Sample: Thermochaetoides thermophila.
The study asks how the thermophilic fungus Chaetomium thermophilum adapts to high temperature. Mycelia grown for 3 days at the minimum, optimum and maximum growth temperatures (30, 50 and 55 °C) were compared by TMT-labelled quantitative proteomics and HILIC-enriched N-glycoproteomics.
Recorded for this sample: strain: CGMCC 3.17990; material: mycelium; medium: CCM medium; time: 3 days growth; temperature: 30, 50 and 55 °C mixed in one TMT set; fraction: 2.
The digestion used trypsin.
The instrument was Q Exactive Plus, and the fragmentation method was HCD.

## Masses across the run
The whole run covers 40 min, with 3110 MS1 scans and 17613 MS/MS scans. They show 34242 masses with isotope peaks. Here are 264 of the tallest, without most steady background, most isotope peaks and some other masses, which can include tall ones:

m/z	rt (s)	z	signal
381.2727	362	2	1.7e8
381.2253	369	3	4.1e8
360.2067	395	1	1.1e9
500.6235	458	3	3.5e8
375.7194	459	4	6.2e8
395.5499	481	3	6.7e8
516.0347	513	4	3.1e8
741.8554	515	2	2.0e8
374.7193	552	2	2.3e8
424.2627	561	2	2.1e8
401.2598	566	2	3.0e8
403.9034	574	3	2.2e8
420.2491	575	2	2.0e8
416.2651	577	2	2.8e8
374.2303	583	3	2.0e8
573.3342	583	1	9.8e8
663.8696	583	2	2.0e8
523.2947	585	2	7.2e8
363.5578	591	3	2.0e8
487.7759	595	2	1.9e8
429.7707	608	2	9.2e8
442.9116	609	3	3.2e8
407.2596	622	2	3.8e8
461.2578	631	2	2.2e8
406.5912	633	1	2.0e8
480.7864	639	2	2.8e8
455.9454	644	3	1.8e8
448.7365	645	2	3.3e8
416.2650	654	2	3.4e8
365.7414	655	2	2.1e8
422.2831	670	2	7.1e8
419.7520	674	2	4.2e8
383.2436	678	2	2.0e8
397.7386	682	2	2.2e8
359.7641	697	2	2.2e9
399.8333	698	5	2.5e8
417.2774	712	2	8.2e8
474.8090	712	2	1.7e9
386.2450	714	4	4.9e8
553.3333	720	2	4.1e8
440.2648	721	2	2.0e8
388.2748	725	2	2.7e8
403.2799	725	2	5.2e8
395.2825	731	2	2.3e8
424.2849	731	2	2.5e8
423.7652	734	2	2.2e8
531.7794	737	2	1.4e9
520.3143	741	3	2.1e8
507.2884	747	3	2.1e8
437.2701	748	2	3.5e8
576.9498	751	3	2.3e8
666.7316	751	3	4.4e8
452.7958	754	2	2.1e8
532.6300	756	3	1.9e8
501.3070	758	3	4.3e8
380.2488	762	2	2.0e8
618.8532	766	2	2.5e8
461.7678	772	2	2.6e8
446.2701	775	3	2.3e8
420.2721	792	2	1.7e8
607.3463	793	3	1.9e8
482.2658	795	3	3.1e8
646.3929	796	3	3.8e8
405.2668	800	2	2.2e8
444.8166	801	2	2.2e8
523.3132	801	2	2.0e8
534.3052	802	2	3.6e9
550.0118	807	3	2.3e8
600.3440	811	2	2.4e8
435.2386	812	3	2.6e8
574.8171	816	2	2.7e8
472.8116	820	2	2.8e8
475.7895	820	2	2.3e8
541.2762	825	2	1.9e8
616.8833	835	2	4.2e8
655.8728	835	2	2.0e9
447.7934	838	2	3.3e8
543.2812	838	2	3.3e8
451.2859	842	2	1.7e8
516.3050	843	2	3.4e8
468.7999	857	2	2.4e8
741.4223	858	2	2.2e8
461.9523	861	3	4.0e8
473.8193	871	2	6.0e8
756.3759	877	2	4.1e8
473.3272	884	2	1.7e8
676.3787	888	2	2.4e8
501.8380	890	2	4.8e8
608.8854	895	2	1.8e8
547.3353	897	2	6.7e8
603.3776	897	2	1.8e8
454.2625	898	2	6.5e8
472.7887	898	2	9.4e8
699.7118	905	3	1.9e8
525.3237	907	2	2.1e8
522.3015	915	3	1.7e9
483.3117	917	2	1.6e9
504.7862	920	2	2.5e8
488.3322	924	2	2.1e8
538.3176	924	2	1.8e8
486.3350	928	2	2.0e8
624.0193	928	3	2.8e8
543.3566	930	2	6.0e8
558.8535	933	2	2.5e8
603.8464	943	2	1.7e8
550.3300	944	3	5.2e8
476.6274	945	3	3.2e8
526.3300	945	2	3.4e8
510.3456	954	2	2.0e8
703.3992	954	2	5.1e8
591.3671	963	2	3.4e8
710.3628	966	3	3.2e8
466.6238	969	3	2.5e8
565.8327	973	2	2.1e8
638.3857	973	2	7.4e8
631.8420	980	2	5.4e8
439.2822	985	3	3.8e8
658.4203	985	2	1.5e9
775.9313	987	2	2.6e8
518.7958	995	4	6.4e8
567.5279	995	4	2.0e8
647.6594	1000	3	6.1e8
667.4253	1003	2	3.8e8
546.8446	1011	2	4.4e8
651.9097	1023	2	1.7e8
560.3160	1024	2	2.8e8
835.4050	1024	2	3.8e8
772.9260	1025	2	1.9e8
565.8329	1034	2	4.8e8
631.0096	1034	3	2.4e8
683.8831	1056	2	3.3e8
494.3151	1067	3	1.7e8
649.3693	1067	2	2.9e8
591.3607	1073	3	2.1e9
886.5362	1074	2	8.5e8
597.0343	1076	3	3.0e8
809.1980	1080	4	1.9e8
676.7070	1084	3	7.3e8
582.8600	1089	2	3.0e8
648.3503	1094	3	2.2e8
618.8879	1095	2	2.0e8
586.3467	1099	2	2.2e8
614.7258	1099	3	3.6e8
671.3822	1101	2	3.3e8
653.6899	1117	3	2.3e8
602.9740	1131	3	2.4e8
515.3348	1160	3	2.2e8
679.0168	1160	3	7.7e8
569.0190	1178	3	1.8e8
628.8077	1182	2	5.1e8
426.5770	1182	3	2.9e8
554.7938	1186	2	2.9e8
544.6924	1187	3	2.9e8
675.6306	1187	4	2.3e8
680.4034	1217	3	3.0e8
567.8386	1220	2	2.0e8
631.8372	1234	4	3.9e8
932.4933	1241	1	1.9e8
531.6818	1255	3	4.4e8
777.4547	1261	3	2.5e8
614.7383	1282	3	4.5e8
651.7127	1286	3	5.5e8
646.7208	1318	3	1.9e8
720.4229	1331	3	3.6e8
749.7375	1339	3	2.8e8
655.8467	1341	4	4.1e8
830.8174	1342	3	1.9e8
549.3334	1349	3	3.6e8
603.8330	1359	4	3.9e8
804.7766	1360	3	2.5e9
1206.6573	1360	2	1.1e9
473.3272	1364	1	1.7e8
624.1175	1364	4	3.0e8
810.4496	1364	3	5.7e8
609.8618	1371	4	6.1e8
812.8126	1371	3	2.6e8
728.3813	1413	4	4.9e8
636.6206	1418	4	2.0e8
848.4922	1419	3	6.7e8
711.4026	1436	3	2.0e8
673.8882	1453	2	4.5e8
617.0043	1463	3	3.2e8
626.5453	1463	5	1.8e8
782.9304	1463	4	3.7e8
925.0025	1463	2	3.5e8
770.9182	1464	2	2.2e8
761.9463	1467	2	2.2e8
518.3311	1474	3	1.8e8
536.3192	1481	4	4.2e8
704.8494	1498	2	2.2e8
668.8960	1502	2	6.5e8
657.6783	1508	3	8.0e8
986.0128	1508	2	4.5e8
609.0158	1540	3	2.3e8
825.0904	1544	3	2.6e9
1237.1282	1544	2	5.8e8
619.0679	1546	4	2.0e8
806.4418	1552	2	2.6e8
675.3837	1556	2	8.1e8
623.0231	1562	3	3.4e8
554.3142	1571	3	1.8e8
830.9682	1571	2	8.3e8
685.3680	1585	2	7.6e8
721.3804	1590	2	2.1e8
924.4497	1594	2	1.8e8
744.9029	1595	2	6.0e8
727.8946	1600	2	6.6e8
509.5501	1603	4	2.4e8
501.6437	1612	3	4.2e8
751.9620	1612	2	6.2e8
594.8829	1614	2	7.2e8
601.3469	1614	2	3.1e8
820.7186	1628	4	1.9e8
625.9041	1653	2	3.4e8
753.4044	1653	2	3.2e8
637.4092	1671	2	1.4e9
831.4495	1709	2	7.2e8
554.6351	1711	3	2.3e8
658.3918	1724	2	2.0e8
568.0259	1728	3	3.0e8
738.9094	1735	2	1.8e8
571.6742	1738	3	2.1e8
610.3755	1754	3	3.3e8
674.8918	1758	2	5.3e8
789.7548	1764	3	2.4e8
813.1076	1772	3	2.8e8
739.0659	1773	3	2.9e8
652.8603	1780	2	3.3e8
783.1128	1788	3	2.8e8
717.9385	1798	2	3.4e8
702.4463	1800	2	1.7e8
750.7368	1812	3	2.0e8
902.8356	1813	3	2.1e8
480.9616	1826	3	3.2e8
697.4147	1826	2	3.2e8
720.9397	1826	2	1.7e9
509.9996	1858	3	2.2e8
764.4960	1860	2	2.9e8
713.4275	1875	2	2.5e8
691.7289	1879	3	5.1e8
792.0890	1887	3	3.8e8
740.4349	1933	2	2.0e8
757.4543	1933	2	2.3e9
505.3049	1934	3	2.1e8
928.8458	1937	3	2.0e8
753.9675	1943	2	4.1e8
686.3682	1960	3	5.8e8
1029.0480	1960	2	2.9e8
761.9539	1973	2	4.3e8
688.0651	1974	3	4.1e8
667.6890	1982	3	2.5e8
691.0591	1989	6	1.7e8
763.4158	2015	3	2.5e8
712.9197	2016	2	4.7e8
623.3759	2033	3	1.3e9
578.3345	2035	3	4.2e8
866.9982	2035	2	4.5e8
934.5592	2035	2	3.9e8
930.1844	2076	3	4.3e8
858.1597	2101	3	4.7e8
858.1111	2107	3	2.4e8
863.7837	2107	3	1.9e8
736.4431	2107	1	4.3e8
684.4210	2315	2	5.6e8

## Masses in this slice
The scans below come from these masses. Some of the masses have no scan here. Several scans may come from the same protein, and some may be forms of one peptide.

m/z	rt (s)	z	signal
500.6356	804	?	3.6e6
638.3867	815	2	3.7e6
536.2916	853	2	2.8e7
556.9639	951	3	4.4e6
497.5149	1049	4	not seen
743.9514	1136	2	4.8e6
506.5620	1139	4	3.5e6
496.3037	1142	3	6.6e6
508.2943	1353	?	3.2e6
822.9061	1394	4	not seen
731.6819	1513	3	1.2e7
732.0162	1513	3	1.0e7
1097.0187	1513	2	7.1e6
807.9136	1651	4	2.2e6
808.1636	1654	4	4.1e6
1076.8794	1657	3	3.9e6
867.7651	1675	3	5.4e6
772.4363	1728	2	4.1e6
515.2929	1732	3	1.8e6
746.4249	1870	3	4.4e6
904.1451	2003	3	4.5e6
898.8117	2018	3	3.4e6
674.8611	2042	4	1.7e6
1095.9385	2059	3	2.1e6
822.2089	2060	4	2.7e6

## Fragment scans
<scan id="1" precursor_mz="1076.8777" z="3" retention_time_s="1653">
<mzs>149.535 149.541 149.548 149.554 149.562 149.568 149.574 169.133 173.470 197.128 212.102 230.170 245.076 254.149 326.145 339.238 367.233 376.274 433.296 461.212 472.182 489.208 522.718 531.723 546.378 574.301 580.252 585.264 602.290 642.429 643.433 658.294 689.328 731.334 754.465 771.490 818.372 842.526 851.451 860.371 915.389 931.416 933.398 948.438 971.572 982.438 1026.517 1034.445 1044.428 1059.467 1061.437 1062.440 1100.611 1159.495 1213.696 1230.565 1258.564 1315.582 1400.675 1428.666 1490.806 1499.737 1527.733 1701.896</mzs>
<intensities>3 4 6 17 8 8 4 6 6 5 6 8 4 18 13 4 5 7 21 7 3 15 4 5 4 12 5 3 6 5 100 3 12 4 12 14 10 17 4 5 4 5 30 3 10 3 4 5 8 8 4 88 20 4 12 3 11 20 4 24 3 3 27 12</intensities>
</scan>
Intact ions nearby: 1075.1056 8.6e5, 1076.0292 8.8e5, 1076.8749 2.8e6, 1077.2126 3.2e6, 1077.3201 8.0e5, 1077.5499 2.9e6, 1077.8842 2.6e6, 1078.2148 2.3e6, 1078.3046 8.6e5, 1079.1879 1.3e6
Peptide: [TMT6plex]-ASADDEDEPVGLVPNNYIEEAQPIGK[TMT6plex]
Assignment confidence: 0.99
Annotation: 376.274 y1; 433.296 y2; 546.378 y3; 643.433 y4; 771.490 y5; 842.526 y6; 971.572 y7; 1100.611 y8; 1213.696 y9; 1490.806 y11; 1701.896 y13; 851.451 y13 2+; 574.301 b4; 689.328 b5; 818.372 b6; 933.398 b7; 1062.440 b8; 1159.495 b9; 1258.564 b10; 1315.582 b11; 1428.666 b12; 1527.733 b13; 754.465 y5-NH3; 915.389 b7-H2O; 1044.428 b8-H2O; 1034.445 a8; 1230.565 a10; 1400.675 a12; 1499.737 a13; 169.133 int PV-CO; 197.128 int PV; 212.102 int PN; 245.076 int DE; 254.149 int PVG; 326.145 int PNN; 367.233 int PVGL; 489.208 int PNNY; 602.290 int PNNYI; 731.334 int PNNYIE; 230.170 tag ion

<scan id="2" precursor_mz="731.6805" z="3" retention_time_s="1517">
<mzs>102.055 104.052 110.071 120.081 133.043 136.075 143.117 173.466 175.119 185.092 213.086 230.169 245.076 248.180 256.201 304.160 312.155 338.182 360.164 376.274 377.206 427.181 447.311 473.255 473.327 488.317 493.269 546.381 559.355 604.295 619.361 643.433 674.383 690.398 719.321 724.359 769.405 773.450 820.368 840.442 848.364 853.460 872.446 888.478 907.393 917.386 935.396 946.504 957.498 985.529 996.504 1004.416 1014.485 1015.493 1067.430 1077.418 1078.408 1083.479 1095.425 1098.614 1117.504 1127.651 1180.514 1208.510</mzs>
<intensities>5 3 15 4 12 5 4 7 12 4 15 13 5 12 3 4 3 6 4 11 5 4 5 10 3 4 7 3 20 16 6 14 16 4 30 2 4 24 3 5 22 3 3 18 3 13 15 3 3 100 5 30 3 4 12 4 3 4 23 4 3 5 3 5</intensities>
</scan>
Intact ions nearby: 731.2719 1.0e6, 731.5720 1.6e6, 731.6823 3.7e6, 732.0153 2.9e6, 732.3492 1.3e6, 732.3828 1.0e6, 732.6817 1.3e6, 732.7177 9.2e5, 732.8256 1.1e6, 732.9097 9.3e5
Peptide: [TMT6plex]-ENMDESC[Carbamidomethyl]LPDVDATVLR
Assignment confidence: 0.99
Annotation: 175.119 y1; 488.317 y4; 559.355 y5; 674.383 y6; 773.450 y7; 888.478 y8; 985.529 y9; 493.269 y9 2+; 1098.614 y10; 473.255 b2; 604.295 b3; 719.321 b4; 848.364 b5; 935.396 b6; 1095.425 b7; 1208.510 b8; 917.386 b6-H2O; 1077.418 b7-H2O; 1078.408 b7-NH3; 820.368 a5; 1067.430 a7; 1180.514 a8; 185.092 int PD-CO; 213.086 int PD; 245.076 int DE; 312.155 int PDV; 427.181 int PDVD; 102.055 imm(E); 104.052 imm(M); 133.043 imm(C(cam)); 230.169 tag ion

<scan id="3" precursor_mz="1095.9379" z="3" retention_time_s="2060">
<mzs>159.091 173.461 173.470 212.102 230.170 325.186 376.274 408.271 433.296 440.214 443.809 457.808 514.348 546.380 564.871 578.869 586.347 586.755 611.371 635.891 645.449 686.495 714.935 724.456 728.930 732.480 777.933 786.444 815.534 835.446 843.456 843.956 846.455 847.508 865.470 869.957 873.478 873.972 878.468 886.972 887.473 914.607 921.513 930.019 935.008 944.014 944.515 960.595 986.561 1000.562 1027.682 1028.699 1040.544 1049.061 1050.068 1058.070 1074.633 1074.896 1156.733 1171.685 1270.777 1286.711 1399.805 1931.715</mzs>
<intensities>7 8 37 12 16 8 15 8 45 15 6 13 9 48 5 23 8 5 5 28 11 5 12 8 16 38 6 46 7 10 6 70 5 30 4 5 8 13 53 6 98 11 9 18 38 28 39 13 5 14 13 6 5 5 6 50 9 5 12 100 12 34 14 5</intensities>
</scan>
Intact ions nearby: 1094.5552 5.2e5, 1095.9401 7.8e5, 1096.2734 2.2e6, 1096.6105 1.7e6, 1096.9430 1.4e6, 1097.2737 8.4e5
Peptide: [TMT6plex]-VK[TMT6plex]EVIENWDDSLIDPNLDSVLGK[TMT6plex]
Assignment confidence: 0.99
Annotation: 376.274 y1; 433.296 y2; 546.380 y3; 645.449 y4; 732.480 y5; 847.508 y6; 960.595 y7; 1074.633 y8; 1171.685 y9; 586.347 y9 2+; 1286.711 y10; 1399.805 y11; 686.495 b2; 815.534 b3; 408.271 b3 2+; 914.607 b4; 457.808 b4 2+; 1027.682 b5; 514.348 b5 2+; 1156.733 b6; 578.869 b6 2+; 1270.777 b7; 635.891 b7 2+; 728.930 b8 2+; 786.444 b9 2+; 843.956 b10 2+; 887.473 b11 2+; 944.014 b12 2+; 1000.562 b13 2+; 1058.070 b14 2+; 777.933 b9-NH3 2+; 835.446 b10-NH3 2+; 878.468 b11-H2O 2+; 935.008 b12-H2O 2+; 1049.061 b14-H2O 2+; 212.102 int PN; 325.186 int PNL; 440.214 int IDPN; 159.091 imm(W); 230.170 tag ion; 944.515 b12 2+ M+1

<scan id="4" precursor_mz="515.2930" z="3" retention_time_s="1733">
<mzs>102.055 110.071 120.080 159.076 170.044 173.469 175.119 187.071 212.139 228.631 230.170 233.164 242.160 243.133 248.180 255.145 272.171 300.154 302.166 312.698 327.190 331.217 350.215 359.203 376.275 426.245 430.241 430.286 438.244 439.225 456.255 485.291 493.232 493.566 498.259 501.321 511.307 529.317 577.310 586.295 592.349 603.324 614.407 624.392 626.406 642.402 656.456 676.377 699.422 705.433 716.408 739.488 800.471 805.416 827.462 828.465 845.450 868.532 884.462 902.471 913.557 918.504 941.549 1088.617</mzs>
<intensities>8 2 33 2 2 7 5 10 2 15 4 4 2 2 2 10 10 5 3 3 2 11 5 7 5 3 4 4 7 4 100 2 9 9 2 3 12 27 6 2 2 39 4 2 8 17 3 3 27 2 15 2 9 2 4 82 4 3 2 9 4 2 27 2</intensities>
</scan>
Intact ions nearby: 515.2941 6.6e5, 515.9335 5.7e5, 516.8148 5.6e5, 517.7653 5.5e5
Peptide: [TMT6plex]-TPTLGELFPSPR
Assignment confidence: 0.99
Annotation: 175.119 y1; 272.171 y2; 359.203 y3; 456.255 y4; 228.631 y4 2+; 603.324 y5; 302.166 y5 2+; 716.408 y6; 845.450 y7; 902.471 y8; 331.217 b1; 529.317 b3; 642.402 b4; 699.422 b5; 828.465 b6; 941.549 b7; 1088.617 b8; 255.145 y2-NH3; 438.244 y4-H2O; 439.225 y4-NH3; 586.295 y5-NH3; 884.462 y8-H2O; 511.307 b3-H2O; 624.392 b4-H2O; 501.321 a3; 614.407 a4; 800.471 a6; 913.557 a7; 159.076 int GE-CO; 187.071 int GE; 243.133 int EL; 300.154 int LGE; 102.055 imm(E); 120.080 imm(F); 230.170 tag ion

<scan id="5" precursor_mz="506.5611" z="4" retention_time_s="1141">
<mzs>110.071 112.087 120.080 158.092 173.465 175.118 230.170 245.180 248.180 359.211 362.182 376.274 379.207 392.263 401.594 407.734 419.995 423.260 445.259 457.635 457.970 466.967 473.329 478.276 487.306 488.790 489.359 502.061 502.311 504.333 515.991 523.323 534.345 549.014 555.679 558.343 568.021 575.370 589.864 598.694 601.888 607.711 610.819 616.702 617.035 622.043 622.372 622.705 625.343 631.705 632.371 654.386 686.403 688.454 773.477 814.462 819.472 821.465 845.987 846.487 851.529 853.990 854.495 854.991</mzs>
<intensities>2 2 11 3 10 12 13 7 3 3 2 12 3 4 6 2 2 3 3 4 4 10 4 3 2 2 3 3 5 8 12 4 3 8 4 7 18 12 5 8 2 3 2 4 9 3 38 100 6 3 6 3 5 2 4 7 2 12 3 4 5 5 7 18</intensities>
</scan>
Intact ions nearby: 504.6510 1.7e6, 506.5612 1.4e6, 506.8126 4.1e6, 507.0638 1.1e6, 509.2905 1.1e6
Peptide: [TMT6plex]-EK[TMT6plex]EK[TMT6plex]PVFVGFR
Assignment confidence: 0.99
Annotation: 175.118 y1; 379.207 y3; 478.276 y4; 625.343 y5; 821.465 y7; 589.864 y8 2+; 654.386 y9 2+; 555.679 y10 3+; 359.211 b1; 423.260 b3 2+; 601.888 b4 2+; 401.594 b4 3+; 466.967 b6 3+; 773.477 b7 2+; 515.991 b7 3+; 549.014 b8 3+; 851.529 b9 2+; 568.021 b9 3+; 158.092 y1-NH3; 362.182 y3-NH3; 502.061 prec-H2O 4+; 112.087 imm(R-NH3); 120.080 imm(F); 230.170 tag ion; 502.311 prec-H2O 4+ M+1

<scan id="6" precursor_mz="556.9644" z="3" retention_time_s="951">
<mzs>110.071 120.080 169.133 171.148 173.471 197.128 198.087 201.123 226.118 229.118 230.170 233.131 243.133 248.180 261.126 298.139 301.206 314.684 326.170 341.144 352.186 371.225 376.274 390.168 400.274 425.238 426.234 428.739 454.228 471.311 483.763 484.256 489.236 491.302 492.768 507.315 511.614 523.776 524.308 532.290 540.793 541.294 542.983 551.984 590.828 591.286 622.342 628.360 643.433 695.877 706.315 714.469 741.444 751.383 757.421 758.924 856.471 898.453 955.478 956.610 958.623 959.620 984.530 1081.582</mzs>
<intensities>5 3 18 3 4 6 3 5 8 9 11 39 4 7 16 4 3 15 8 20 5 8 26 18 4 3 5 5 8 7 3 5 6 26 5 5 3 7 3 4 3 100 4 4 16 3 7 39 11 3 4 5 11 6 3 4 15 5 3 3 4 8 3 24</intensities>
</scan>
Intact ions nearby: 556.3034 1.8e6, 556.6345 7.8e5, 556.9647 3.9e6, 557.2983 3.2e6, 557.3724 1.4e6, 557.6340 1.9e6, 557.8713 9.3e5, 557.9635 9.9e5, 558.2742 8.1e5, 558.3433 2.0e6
Peptide: M[Oxidation]LEVVPQDIHDK[TMT6plex]
Assignment confidence: 0.99
Annotation: 376.274 y1; 491.302 y2; 628.360 y3; 314.684 y3 2+; 741.444 y4; 371.225 y4 2+; 856.471 y5; 428.739 y5 2+; 984.530 y6; 492.768 y6 2+; 1081.582 y7; 541.294 y7 2+; 590.828 y8 2+; 261.126 b2; 390.168 b3; 489.236 b4; 483.763 y6-H2O 2+; 484.256 y6-NH3 2+; 532.290 y7-H2O 2+; 695.877 y10-H2O 2+; 197.128 b2-CH4SO; 326.170 b3-CH4SO; 425.238 b4-CH4SO; 524.308 b5-CH4SO; 233.131 a2; 201.123 int EV-CO; 226.118 int PQ; 229.118 int EV; 243.133 int LE; 341.144 int PQD; 454.228 int PQDI; 591.286 int PQDIH; 706.315 int PQDIHD; 110.071 imm(H); 230.170 tag ion

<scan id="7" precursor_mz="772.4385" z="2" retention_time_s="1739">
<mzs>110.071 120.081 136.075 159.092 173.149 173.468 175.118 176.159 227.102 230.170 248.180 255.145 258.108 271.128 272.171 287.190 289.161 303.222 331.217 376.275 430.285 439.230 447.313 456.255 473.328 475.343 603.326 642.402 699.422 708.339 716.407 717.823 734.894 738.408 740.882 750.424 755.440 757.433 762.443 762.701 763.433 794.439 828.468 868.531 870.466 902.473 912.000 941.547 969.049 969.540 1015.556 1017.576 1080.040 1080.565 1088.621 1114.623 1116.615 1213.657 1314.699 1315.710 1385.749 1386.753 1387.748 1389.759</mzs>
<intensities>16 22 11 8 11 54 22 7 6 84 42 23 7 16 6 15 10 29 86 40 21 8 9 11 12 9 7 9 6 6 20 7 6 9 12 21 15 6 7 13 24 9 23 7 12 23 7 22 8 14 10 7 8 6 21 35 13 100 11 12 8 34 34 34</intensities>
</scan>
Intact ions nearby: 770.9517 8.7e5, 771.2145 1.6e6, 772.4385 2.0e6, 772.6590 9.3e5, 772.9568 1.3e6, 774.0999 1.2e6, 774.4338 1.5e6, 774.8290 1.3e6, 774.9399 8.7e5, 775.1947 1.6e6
The same neutral mass as scan 4, in a different charge state and at about the same time. Recurring here: that scan's b7, b8, y1, y2, y4, y5, y6 and y8.
Peptide: [TMT6plex]-TPTLGELFPSPR
Assignment confidence: 0.99
Annotation: 175.118 y1; 272.171 y2; 456.255 y4; 603.326 y5; 716.407 y6; 902.473 y8; 1015.556 y9; 1116.615 y10; 1213.657 y11; 331.217 b1; 642.402 b4; 699.422 b5; 828.468 b6; 941.547 b7; 1088.621 b8; 255.145 y2-NH3; 439.230 y4-NH3; 303.222 a1; 763.433 prec-H2O 2+; 120.081 imm(F); 230.170 tag ion

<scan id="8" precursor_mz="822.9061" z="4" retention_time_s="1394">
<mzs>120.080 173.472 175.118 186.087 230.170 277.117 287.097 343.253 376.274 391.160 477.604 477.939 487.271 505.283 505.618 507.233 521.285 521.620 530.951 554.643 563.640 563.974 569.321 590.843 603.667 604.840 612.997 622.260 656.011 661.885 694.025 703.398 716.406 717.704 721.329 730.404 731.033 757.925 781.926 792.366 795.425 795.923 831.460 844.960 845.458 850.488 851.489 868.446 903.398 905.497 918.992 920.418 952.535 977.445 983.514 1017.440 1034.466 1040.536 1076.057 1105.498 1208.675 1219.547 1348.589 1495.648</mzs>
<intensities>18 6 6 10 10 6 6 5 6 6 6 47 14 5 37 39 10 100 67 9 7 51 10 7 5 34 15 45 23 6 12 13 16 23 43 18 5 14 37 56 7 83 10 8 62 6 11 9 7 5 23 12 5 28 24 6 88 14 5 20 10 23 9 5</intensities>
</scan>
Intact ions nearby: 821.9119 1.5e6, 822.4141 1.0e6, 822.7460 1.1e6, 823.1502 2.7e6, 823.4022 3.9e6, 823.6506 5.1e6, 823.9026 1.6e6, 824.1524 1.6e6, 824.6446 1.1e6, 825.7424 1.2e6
Peptide: [TMT6plex]-LRILYEC[Carbamidomethyl]APMAM[Oxidation]VFENAGGQAVDSNMR
Assignment confidence: 0.45
Other candidates: [TMT6plex]-LRILYEC[Carbamidomethyl]APM[Oxidation]AMVFENAGGQAVDSNMR (prob. 0.40)
Annotation, taking the likeliest candidate: 175.118 y1; 507.233 y4; 622.260 y5; 721.329 y6; 792.366 y7; 920.418 y8; 977.445 y9; 1034.466 y10; 1105.498 y11; 1219.547 y12; 1348.589 y13; 1495.648 y14; 343.253 b1; 903.398 y8-NH3; 1017.440 y10-NH3; 186.087 int AGG; 391.160 int FEN; 120.080 imm(F); 230.170 tag ion

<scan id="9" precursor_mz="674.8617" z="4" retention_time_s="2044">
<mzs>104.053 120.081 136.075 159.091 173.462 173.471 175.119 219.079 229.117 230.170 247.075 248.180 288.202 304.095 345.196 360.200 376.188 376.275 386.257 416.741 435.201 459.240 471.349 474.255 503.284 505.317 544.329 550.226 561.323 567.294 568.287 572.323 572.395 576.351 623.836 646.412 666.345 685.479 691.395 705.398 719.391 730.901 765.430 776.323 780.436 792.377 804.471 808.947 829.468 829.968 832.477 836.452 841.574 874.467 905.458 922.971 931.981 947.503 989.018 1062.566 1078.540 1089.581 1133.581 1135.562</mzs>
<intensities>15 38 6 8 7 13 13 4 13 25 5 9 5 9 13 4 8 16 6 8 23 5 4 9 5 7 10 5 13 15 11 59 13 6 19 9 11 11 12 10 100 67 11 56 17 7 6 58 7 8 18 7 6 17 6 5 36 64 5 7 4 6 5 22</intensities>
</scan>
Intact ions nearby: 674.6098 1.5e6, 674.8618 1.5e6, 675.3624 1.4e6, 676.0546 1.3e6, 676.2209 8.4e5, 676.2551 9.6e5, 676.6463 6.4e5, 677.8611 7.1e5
Peptide: [TMT6plex]-N[Deamidated]GGLFIDMGVLTLK[TMT6plex]PEDMER isolated at M+2
Assignment confidence: 0.90
Annotation: 175.119 y1; 435.201 y3; 550.226 y4; 776.323 y6; 1133.581 y7; 567.294 y7 2+; 623.836 y8 2+; 730.901 y10 2+; 780.436 y11 2+; 808.947 y12 2+; 874.467 y13 2+; 931.981 y14 2+; 345.196 b1; 459.240 b3; 572.323 b4; 719.391 b5; 832.477 b6; 947.503 b7; 1078.540 b8; 1135.562 b9; 922.971 y14-H2O 2+; 544.329 a4; 691.395 a5; 219.079 int DM-CO; 229.117 int ID; 247.075 int DM; 304.095 int DMG; 376.188 int FID; 471.349 int LK[TMT6plex]; 572.395 int TLK[TMT6plex]; 685.479 int LTLK[TMT6plex]; 104.053 imm(M); 120.081 imm(F); 230.170 tag ion

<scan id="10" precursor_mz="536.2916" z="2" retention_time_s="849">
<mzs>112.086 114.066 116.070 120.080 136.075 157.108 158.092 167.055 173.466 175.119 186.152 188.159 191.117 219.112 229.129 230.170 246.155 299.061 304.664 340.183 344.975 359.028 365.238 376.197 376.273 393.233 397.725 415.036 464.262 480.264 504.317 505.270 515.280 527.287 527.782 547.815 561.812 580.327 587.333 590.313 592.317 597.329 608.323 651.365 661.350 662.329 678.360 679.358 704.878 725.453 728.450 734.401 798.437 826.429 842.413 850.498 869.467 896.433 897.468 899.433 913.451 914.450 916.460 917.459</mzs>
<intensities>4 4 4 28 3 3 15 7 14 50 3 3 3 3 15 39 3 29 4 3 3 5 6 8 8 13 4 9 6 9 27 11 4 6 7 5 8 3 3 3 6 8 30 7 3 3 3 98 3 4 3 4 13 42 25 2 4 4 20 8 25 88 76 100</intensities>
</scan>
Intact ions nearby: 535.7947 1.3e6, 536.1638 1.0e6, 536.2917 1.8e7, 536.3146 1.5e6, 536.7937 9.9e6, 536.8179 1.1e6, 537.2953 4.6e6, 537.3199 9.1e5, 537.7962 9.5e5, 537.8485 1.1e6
Peptide: [TMT6plex]-YSQAFAR
Assignment confidence: 0.99
Annotation: 175.119 y1; 246.155 y2; 464.262 y4; 592.317 y5; 340.183 y6 2+; 393.233 b1; 480.264 b2; 608.323 b3; 679.358 b4; 826.429 b5; 897.468 b6; 157.108 y1-H2O; 158.092 y1-NH3; 229.129 y2-NH3; 376.197 y3-NH3; 590.313 b3-H2O; 661.350 b4-H2O; 662.329 b4-NH3; 365.238 a1; 580.327 a3; 651.365 a4; 798.437 a5; 869.467 a6; 527.287 prec-H2O 2+; 527.782 prec-NH3 2+; 112.086 imm(R-NH3); 120.080 imm(F); 136.075 imm(Y); 230.170 tag ion

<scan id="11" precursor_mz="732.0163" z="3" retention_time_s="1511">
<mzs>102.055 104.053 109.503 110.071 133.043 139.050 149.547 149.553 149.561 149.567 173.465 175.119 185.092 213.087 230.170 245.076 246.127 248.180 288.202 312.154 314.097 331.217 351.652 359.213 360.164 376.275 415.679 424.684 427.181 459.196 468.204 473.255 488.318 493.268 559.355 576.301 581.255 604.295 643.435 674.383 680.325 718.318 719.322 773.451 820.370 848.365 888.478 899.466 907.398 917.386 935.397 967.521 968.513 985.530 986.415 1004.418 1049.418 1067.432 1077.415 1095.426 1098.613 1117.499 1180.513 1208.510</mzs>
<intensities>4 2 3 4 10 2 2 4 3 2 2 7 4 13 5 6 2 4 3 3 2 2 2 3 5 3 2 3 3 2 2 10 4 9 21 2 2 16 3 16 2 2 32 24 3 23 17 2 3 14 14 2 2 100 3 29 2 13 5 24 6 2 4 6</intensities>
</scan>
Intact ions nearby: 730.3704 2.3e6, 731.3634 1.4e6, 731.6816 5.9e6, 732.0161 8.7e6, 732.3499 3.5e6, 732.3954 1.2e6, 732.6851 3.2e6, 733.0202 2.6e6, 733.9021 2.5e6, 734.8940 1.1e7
Peptide: [TMT6plex]-ENMDESC[Carbamidomethyl]LPDVDATVLR isolated at M+1
Assignment confidence: 0.99
Annotation: 175.119 y1; 288.202 y2; 488.318 y4; 559.355 y5; 674.383 y6; 773.451 y7; 888.478 y8; 985.530 y9; 493.268 y9 2+; 1098.613 y10; 359.213 b1; 473.255 b2; 604.295 b3; 719.322 b4; 848.365 b5; 935.397 b6; 1095.426 b7; 1208.510 b8; 967.521 y9-H2O; 917.386 b6-H2O; 1077.415 b7-H2O; 331.217 a1; 576.301 a3; 820.370 a5; 907.398 a6; 1067.432 a7; 1180.513 a8; 185.092 int PD-CO; 213.087 int PD; 245.076 int DE; 312.154 int PDV; 427.181 int PDVD; 102.055 imm(E); 104.053 imm(M); 133.043 imm(C(cam)); 230.170 tag ion

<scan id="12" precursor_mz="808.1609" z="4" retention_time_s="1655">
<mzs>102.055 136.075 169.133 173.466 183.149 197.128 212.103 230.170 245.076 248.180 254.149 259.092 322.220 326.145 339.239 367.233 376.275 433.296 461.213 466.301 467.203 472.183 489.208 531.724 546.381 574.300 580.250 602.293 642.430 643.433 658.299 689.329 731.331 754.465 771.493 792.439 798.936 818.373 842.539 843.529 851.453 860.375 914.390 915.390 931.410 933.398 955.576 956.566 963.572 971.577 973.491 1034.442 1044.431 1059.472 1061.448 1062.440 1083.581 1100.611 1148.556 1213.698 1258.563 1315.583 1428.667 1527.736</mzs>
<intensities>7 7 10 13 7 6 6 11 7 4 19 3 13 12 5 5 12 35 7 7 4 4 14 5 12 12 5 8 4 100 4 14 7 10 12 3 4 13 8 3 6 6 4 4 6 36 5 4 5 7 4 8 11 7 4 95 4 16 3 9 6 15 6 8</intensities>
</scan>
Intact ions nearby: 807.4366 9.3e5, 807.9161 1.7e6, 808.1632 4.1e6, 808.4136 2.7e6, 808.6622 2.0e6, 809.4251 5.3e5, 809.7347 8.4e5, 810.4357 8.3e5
Peptide: [TMT6plex]-ASADDEDEPVGLVPNNYIEEAQPIGK[TMT6plex] isolated at M+1
Assignment confidence: 0.95
Annotation: 376.275 y1; 433.296 y2; 546.381 y3; 643.433 y4; 322.220 y4 2+; 771.493 y5; 971.577 y7; 1100.611 y8; 1213.698 y9; 851.453 y13 2+; 574.300 b4; 689.329 b5; 818.373 b6; 933.398 b7; 1062.440 b8; 1258.563 b10; 1315.583 b11; 1428.667 b12; 1527.736 b13; 754.465 y5-NH3; 1083.581 y8-NH3; 915.390 b7-H2O; 1044.431 b8-H2O; 1034.442 a8; 169.133 int PV-CO; 197.128 int PV; 212.103 int PN; 245.076 int DE; 254.149 int PVG; 259.092 int EE; 326.145 int PNN; 367.233 int PVGL; 466.301 int PVGLV; 489.208 int PNNY; 602.293 int PNNYI; 731.331 int PNNYIE; 102.055 imm(E); 136.075 imm(Y); 230.170 tag ion

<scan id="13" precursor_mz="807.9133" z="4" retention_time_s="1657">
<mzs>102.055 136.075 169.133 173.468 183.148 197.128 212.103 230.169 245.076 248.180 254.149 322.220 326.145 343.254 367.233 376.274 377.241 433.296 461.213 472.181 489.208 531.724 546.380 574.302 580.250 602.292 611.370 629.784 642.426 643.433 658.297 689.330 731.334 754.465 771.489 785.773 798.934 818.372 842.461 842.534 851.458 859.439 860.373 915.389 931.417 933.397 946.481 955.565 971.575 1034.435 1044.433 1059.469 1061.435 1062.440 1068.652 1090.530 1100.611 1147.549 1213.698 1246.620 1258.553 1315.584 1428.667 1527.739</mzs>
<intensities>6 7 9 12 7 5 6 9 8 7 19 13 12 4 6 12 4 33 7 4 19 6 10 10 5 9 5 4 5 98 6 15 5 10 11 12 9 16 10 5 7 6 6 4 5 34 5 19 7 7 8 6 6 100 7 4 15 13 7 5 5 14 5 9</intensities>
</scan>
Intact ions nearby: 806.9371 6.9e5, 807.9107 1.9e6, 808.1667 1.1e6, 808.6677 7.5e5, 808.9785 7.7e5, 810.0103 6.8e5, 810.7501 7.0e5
Same neutral mass as scan 1, at another charge and at about the same time. The peaks in common include that scan's y3, y4, y5, y6, y7, y8, y9 and y13 2+.
Peptide: [TMT6plex]-ASADDEDEPVGLVPNNYIEEAQPIGK[TMT6plex]
Assignment confidence: 0.99
Annotation: 376.274 y1; 433.296 y2; 546.380 y3; 643.433 y4; 322.220 y4 2+; 771.489 y5; 842.534 y6; 971.575 y7; 1100.611 y8; 1213.698 y9; 851.458 y13 2+; 574.302 b4; 689.330 b5; 818.372 b6; 933.397 b7; 1062.440 b8; 1258.553 b10; 1315.584 b11; 1428.667 b12; 1527.739 b13; 754.465 y5-NH3; 915.389 b7-H2O; 1044.433 b8-H2O; 169.133 int PV-CO; 197.128 int PV; 212.103 int PN; 245.076 int DE; 254.149 int PVG; 326.145 int PNN; 367.233 int PVGL; 489.208 int PNNY; 602.292 int PNNYI; 731.334 int PNNYIE; 102.055 imm(E); 136.075 imm(Y); 230.169 tag ion

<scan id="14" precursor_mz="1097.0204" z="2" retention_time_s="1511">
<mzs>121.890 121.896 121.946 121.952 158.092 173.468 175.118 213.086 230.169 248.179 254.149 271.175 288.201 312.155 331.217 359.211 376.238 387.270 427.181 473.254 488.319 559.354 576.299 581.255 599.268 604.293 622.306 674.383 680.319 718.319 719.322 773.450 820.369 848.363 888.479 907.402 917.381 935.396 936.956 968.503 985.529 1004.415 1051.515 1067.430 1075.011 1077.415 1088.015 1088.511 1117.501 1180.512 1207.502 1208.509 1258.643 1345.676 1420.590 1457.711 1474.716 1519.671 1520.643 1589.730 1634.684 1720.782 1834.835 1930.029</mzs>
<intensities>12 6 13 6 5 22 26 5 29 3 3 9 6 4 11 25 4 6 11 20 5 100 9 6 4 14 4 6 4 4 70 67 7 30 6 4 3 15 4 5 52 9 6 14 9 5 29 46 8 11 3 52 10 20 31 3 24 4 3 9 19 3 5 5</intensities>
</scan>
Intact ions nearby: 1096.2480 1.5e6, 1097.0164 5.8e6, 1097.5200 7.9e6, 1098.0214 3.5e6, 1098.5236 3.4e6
Same neutral mass as scan 2, in a different charge state and at about the same time. The peaks in common include scan 2's b8, y1, y4, y5, y6, y7, y8 and y9.
Peptide: [TMT6plex]-ENMDESC[Carbamidomethyl]LPDVDATVLR
Assignment confidence: 0.99
Annotation: 175.118 y1; 288.201 y2; 387.270 y3; 488.319 y4; 559.354 y5; 674.383 y6; 773.450 y7; 888.479 y8; 985.529 y9; 1258.643 y11; 1345.676 y12; 1474.716 y13; 1589.730 y14; 1720.782 y15; 1834.835 y16; 359.211 b1; 473.254 b2; 604.293 b3; 719.322 b4; 848.363 b5; 935.396 b6; 1208.509 b8; 1420.590 b10; 1634.684 b12; 158.092 y1-NH3; 271.175 y2-NH3; 968.503 y9-NH3; 917.381 b6-H2O; 1077.415 b7-H2O; 331.217 a1; 576.299 a3; 820.369 a5; 907.402 a6; 1180.512 a8; 1088.015 prec-H2O 2+; 1088.511 prec-NH3 2+; 213.086 int PD; 312.155 int PDV; 427.181 int PDVD; 599.268 int PDVDAT; 230.169 tag ion

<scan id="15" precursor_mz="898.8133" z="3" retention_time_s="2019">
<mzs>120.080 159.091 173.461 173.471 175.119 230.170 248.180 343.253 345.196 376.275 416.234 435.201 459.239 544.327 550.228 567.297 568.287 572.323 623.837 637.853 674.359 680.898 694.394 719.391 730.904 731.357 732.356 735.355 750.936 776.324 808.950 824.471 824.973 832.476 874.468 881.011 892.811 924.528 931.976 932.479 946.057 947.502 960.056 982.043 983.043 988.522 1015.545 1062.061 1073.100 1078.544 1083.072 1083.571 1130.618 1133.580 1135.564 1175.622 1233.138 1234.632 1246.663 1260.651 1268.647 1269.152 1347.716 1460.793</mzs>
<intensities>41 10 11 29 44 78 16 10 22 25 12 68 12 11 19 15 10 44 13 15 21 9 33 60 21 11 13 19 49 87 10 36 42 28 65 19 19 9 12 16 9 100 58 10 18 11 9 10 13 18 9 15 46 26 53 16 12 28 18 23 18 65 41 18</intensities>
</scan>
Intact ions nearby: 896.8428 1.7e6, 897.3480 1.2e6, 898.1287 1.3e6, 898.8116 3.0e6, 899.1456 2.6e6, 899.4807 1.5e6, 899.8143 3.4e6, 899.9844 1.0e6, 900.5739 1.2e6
Peptide: [TMT6plex]-N[Deamidated]GGLFIDMGVLTLK[TMT6plex]PEDMER
Assignment confidence: 0.99
Annotation: 175.119 y1; 435.201 y3; 550.228 y4; 776.324 y6; 1133.580 y7; 567.297 y7 2+; 1246.663 y8; 623.837 y8 2+; 674.359 y9 2+; 1460.793 y10; 730.904 y10 2+; 808.950 y12 2+; 874.468 y13 2+; 931.976 y14 2+; 988.522 y15 2+; 1062.061 y16 2+; 1175.622 y19 2+; 345.196 b1; 459.239 b3; 572.323 b4; 719.391 b5; 832.476 b6; 947.502 b7; 1078.544 b8; 1135.564 b9; 1234.632 b10; 1347.716 b11; 960.056 b14 2+; 1073.100 b16 2+; 1130.618 b17 2+; 1260.651 b19 2+; 544.327 a4; 892.811 prec-H2O 3+; 120.080 imm(F); 230.170 tag ion; 932.479 y14 2+ M+1

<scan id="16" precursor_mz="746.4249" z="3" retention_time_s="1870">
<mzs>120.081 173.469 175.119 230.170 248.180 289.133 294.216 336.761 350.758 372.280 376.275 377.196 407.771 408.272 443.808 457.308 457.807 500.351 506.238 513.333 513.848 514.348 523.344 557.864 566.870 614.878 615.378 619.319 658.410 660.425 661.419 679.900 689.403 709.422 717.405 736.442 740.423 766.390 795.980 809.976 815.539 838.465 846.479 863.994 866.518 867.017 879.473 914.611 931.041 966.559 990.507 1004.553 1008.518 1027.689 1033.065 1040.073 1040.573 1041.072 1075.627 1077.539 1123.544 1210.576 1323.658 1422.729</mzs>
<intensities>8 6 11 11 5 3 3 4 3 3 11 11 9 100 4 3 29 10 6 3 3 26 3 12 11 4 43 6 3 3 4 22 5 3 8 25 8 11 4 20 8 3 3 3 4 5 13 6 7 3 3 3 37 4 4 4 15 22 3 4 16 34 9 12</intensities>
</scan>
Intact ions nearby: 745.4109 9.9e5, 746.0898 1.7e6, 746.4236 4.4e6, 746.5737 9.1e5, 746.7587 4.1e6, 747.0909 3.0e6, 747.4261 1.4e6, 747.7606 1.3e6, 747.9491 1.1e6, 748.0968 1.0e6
Peptide: [TMT6plex]-K[TMT6plex]LDVISN[Deamidated]ELFIEAMR
Assignment confidence: 0.99
Annotation: 175.119 y1; 377.196 y3; 506.238 y4; 619.319 y5; 766.390 y6; 879.473 y7; 1008.518 y8; 1123.544 y9; 1210.576 y10; 1323.658 y11; 1422.729 y12; 294.216 b1 2+; 350.758 b2 2+; 815.539 b3; 408.272 b3 2+; 914.611 b4; 457.807 b4 2+; 1027.689 b5; 514.348 b5 2+; 557.864 b6 2+; 615.378 b7 2+; 679.900 b8 2+; 736.442 b9 2+; 809.976 b10 2+; 866.518 b11 2+; 931.041 b12 2+; 966.559 b13 2+; 289.133 y2-NH3; 990.507 y8-H2O; 740.423 prec-H2O 3+; 120.081 imm(F); 230.170 tag ion; 867.017 b11 2+ M+1

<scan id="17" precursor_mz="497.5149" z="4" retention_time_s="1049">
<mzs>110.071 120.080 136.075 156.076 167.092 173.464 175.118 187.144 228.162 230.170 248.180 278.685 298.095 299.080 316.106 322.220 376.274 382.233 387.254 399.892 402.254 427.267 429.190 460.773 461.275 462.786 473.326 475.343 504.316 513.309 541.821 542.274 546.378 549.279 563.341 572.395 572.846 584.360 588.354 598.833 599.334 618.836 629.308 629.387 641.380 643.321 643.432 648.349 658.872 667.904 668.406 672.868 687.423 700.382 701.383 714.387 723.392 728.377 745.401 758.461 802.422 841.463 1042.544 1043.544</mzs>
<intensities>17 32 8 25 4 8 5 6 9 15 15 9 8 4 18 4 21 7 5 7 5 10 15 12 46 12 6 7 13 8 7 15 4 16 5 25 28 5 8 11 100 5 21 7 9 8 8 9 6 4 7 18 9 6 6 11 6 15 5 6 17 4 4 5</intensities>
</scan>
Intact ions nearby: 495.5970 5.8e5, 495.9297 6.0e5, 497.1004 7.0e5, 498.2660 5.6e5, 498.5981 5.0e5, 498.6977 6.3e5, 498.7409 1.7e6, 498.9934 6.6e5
Peptide: [TMT6plex]-HK[TMT6plex]EATGDFTLLC[Carbamidomethyl]H
Assignment confidence: 0.99
Annotation: 156.076 y1; 316.106 y2; 429.190 y3; 542.274 y4; 643.321 y5; 427.267 b3 2+; 462.786 b4 2+; 513.309 b5 2+; 541.821 b6 2+; 599.334 b7 2+; 399.892 b7 3+; 672.868 b8 2+; 723.392 b9 2+; 298.095 y2-H2O; 714.387 b9-H2O 2+; 110.071 imm(H); 120.080 imm(F); 230.170 tag ion

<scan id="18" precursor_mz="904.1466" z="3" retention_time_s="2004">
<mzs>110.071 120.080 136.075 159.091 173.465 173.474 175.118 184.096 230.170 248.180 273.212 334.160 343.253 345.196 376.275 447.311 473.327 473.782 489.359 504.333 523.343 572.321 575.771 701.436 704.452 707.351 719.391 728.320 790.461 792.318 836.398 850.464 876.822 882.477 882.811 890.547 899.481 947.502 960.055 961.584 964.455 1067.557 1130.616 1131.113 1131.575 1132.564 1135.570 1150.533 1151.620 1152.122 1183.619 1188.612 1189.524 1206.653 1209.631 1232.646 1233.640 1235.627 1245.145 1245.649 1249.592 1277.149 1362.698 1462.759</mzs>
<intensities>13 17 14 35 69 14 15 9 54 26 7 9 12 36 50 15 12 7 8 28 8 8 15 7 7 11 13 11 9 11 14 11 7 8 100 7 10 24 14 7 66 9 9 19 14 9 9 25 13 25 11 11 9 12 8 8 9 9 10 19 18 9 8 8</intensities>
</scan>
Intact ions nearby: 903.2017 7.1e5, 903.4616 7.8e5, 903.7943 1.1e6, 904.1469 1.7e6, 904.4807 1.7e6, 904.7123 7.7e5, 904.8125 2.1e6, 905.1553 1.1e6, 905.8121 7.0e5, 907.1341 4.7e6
Relative to scan 15, the neutral mass is about 16.00 Da heavier. Recurring here: scan 15's b1, b4, b5, b7, b9, b14 2+, b17 2+ and y1. Shifted by that mass, divided by the ion's charge: that scan's y6 to 792.318, y19 2+ to 1183.619.
Peptide: [TMT6plex]-N[Deamidated]GGLFIDMGVLTLK[TMT6plex]PEDM[Oxidation]ER
Assignment confidence: 0.70
Annotation: 175.118 y1; 792.318 y6; 1183.619 y19 2+; 345.196 b1; 572.321 b4; 719.391 b5; 947.502 b7; 1135.570 b9; 960.055 b14 2+; 1130.616 b17 2+; 728.320 y6-CH4SO; 1151.620 y19-CH4SO 2+; 882.811 prec-CH4SO 3+; 120.080 imm(F); 230.170 tag ion; 1131.113 b17 2+ M+1; 1152.122 y19-CH4SO 2+ M+1

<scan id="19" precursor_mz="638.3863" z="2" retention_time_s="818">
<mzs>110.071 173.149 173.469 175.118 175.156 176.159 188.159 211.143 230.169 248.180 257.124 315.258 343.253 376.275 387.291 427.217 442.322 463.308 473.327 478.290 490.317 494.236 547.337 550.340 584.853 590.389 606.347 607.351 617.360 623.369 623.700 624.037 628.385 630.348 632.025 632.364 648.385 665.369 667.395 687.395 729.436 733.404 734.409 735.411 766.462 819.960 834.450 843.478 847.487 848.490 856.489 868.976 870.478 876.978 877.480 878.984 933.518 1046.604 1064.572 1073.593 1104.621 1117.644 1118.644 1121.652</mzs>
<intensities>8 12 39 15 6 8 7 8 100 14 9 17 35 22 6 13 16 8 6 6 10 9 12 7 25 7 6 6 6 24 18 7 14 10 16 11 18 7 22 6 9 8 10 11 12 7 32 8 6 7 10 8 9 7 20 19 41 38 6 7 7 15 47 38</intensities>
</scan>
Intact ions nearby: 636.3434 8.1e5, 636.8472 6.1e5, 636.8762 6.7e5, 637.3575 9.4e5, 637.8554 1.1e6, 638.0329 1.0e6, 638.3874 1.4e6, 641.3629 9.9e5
Peptide: no peptide assigned

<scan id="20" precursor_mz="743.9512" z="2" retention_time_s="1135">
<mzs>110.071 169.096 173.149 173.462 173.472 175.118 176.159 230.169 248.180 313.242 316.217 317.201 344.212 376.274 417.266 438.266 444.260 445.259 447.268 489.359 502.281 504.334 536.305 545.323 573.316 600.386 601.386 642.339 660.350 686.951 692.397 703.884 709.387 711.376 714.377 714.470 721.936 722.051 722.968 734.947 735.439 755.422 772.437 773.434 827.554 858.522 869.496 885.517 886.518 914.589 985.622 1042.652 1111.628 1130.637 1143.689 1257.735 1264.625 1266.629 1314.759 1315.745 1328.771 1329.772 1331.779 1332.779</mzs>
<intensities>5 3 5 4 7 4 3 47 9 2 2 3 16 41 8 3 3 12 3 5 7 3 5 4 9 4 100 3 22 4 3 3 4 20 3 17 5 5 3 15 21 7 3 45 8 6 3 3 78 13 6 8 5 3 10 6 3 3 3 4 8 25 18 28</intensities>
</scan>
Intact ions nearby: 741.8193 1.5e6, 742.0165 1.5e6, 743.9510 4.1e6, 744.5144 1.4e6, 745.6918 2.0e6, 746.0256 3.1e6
Peptide: [TMT6plex]-NTGASLLPQK[TMT6plex]
Assignment confidence: 0.99
Annotation: 376.274 y1; 504.334 y2; 601.386 y3; 714.470 y4; 827.554 y5; 914.589 y6; 985.622 y7; 1042.652 y8; 1143.689 y9; 344.212 b1; 445.259 b2; 502.281 b3; 573.316 b4; 660.350 b5; 773.434 b6; 886.518 b7; 1111.628 b9; 642.339 b5-H2O; 755.422 b6-H2O; 869.496 b7-NH3; 316.217 a1; 417.266 a2; 545.323 a4; 858.522 a7; 734.947 prec-H2O 2+; 735.439 prec-NH3 2+; 230.169 tag ion

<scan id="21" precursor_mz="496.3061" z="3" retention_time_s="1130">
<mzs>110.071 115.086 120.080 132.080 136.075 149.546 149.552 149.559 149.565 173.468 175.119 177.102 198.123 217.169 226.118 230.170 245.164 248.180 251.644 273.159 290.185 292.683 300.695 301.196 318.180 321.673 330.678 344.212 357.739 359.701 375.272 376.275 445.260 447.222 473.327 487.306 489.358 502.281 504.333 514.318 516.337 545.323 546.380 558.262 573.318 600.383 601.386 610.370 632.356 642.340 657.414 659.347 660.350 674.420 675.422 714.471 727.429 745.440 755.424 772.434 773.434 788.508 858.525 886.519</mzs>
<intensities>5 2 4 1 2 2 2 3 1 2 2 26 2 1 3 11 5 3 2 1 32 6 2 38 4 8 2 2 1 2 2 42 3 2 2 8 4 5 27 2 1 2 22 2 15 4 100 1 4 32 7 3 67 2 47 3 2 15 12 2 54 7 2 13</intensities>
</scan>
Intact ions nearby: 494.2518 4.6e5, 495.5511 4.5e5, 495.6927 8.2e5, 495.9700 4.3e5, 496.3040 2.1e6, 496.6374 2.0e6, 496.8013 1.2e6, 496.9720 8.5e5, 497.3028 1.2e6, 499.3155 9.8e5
The same neutral mass as scan 20, in a different charge state and at about the same time. The peaks in common include that scan's b4, b5, b6, b7, y1, y2, y3 and y4.
Peptide: [TMT6plex]-NTGASLLPQK[TMT6plex]
Assignment confidence: 0.99
Annotation: 376.275 y1; 504.333 y2; 601.386 y3; 301.196 y3 2+; 714.471 y4; 357.739 y4 2+; 344.212 b1; 445.260 b2; 502.281 b3; 573.318 b4; 660.350 b5; 773.434 b6; 886.519 b7; 487.306 y2-NH3; 292.683 y3-NH3 2+; 642.340 b5-H2O; 755.424 b6-H2O; 545.323 a4; 632.356 a5; 745.440 a6; 858.525 a7; 198.123 int PQ-CO; 226.118 int PQ; 230.170 tag ion

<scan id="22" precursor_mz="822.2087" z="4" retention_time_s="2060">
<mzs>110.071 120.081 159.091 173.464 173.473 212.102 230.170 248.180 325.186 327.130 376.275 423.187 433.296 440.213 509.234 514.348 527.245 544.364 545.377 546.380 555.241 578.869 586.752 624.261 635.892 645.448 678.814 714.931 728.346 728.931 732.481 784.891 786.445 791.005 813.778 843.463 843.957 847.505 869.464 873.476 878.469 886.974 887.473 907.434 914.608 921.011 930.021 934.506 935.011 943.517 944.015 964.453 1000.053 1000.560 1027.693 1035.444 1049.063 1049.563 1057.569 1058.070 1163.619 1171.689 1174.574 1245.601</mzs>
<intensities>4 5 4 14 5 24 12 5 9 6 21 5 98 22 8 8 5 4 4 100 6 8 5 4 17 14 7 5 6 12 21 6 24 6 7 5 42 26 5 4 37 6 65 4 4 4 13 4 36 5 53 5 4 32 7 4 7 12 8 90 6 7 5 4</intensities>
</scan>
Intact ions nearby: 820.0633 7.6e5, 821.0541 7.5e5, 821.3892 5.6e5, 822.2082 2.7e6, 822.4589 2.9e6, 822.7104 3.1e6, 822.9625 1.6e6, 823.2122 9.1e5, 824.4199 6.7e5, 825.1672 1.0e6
Same neutral mass as scan 3, at another charge and at about the same time. The peaks in common include scan 3's b14 2+, y1, y2, y3, y4, y5, y6 and y9.
Peptide: [TMT6plex]-VK[TMT6plex]EVIENWDDSLIDPNLDSVLGK[TMT6plex]
Assignment confidence: 0.99
Annotation: 376.275 y1; 433.296 y2; 546.380 y3; 645.448 y4; 732.481 y5; 847.505 y6; 1171.689 y9; 914.608 b4; 1027.693 b5; 514.348 b5 2+; 578.869 b6 2+; 635.892 b7 2+; 728.931 b8 2+; 786.445 b9 2+; 843.957 b10 2+; 887.473 b11 2+; 944.015 b12 2+; 1000.560 b13 2+; 1058.070 b14 2+; 1163.619 b16 2+; 878.469 b11-H2O 2+; 935.011 b12-H2O 2+; 1049.063 b14-H2O 2+; 1049.563 b14-NH3 2+; 212.102 int PN; 325.186 int PNL; 327.130 int DPN; 440.213 int IDPN; 527.245 int PNLDS; 159.091 imm(W); 230.170 tag ion

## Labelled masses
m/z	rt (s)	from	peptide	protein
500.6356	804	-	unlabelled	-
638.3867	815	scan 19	unlabelled	-
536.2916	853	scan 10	[TMT6plex]-YSQAFAR	Actin cytoskeleton-regulatory complex protein SLA1 (G0RZJ6)
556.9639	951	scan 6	M[Oxidation]LEVVPQDIHDK[TMT6plex]	Fructose-1,6-bisphosphatase (G0SAJ0)
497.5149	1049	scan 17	[TMT6plex]-HK[TMT6plex]EATGDFTLLC[Carbamidomethyl]H	Fructose-1,6-bisphosphatase (G0SAJ0)
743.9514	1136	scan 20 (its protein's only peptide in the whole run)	[TMT6plex]-NTGASLLPQK[TMT6plex]	Actin cytoskeleton-regulatory complex protein PAN1 (G0S4R3) (rests on one peptide)
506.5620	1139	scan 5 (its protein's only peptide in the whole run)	[TMT6plex]-EK[TMT6plex]EK[TMT6plex]PVFVGFR	Calcofluor white hypersensitive protein (G0S388) (rests on one peptide)
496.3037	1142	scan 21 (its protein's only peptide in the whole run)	[TMT6plex]-NTGASLLPQK[TMT6plex]	Actin cytoskeleton-regulatory complex protein PAN1 (G0S4R3) (rests on one peptide)
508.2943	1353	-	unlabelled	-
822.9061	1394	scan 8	[TMT6plex]-LRILYEC[Carbamidomethyl]APMAM[Oxidation]VFENAGGQAVDSNMR (site uncertain)	Fructose-1,6-bisphosphatase (G0SAJ0)
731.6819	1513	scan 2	[TMT6plex]-ENMDESC[Carbamidomethyl]LPDVDATVLR	Actin cytoskeleton-regulatory complex protein SLA1 (G0RZJ6)
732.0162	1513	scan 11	[TMT6plex]-ENMDESC[Carbamidomethyl]LPDVDATVLR isolated at M+1	Actin cytoskeleton-regulatory complex protein SLA1 (G0RZJ6)
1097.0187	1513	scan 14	[TMT6plex]-ENMDESC[Carbamidomethyl]LPDVDATVLR	Actin cytoskeleton-regulatory complex protein SLA1 (G0RZJ6)
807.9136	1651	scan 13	[TMT6plex]-ASADDEDEPVGLVPNNYIEEAQPIGK[TMT6plex]	Actin cytoskeleton-regulatory complex protein SLA1 (G0RZJ6)
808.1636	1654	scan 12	[TMT6plex]-ASADDEDEPVGLVPNNYIEEAQPIGK[TMT6plex] isolated at M+1	Actin cytoskeleton-regulatory complex protein SLA1 (G0RZJ6)
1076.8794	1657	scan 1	[TMT6plex]-ASADDEDEPVGLVPNNYIEEAQPIGK[TMT6plex]	Actin cytoskeleton-regulatory complex protein SLA1 (G0RZJ6)
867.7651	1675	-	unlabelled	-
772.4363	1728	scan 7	[TMT6plex]-TPTLGELFPSPR	Uncharacterized protein (G0S281)
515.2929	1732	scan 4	[TMT6plex]-TPTLGELFPSPR	Uncharacterized protein (G0S281)
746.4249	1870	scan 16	[TMT6plex]-K[TMT6plex]LDVISN[Deamidated]ELFIEAMR	Fructose-1,6-bisphosphatase (G0SAJ0)
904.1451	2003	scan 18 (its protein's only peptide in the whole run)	[TMT6plex]-N[Deamidated]GGLFIDMGVLTLK[TMT6plex]PEDM[Oxidation]ER (uncertain)	Uracil catabolism protein (G0S764), if the peptide is right (rests on one peptide)
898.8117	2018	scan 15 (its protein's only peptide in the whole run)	[TMT6plex]-N[Deamidated]GGLFIDMGVLTLK[TMT6plex]PEDMER	Uracil catabolism protein (G0S764) (rests on one peptide)
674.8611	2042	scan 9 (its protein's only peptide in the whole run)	[TMT6plex]-N[Deamidated]GGLFIDMGVLTLK[TMT6plex]PEDMER isolated at M+2	Uracil catabolism protein (G0S764) (rests on one peptide)
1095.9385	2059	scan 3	[TMT6plex]-VK[TMT6plex]EVIENWDDSLIDPNLDSVLGK[TMT6plex]	Uncharacterized protein (G0S281)
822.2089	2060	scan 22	[TMT6plex]-VK[TMT6plex]EVIENWDDSLIDPNLDSVLGK[TMT6plex]	Uncharacterized protein (G0S281)

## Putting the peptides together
- Scans 1, 2, 10, 11, 12, 13 and 14: 3 peptides of Actin cytoskeleton-regulatory complex protein SLA1 (CTHT_0003190, G0RZJ6, Chaetomium thermophilum). These scans cover residues 47-72 and 707-730 of its 1265 residues.
- Scans 3, 4, 7 and 22: 2 peptides of Uncharacterized protein (CTHT_0016300, G0S281, Chaetomium thermophilum). These scans cover residues 260-271 and 431-453 of its 984 residues.
- Scans 6, 8, 16 and 17: 4 peptides of Fructose-1,6-bisphosphatase (CTHT_0042460, G0SAJ0, Chaetomium thermophilum). These scans cover residues 33-45, 82-96, 287-313 and 315-326 of its 354 residues.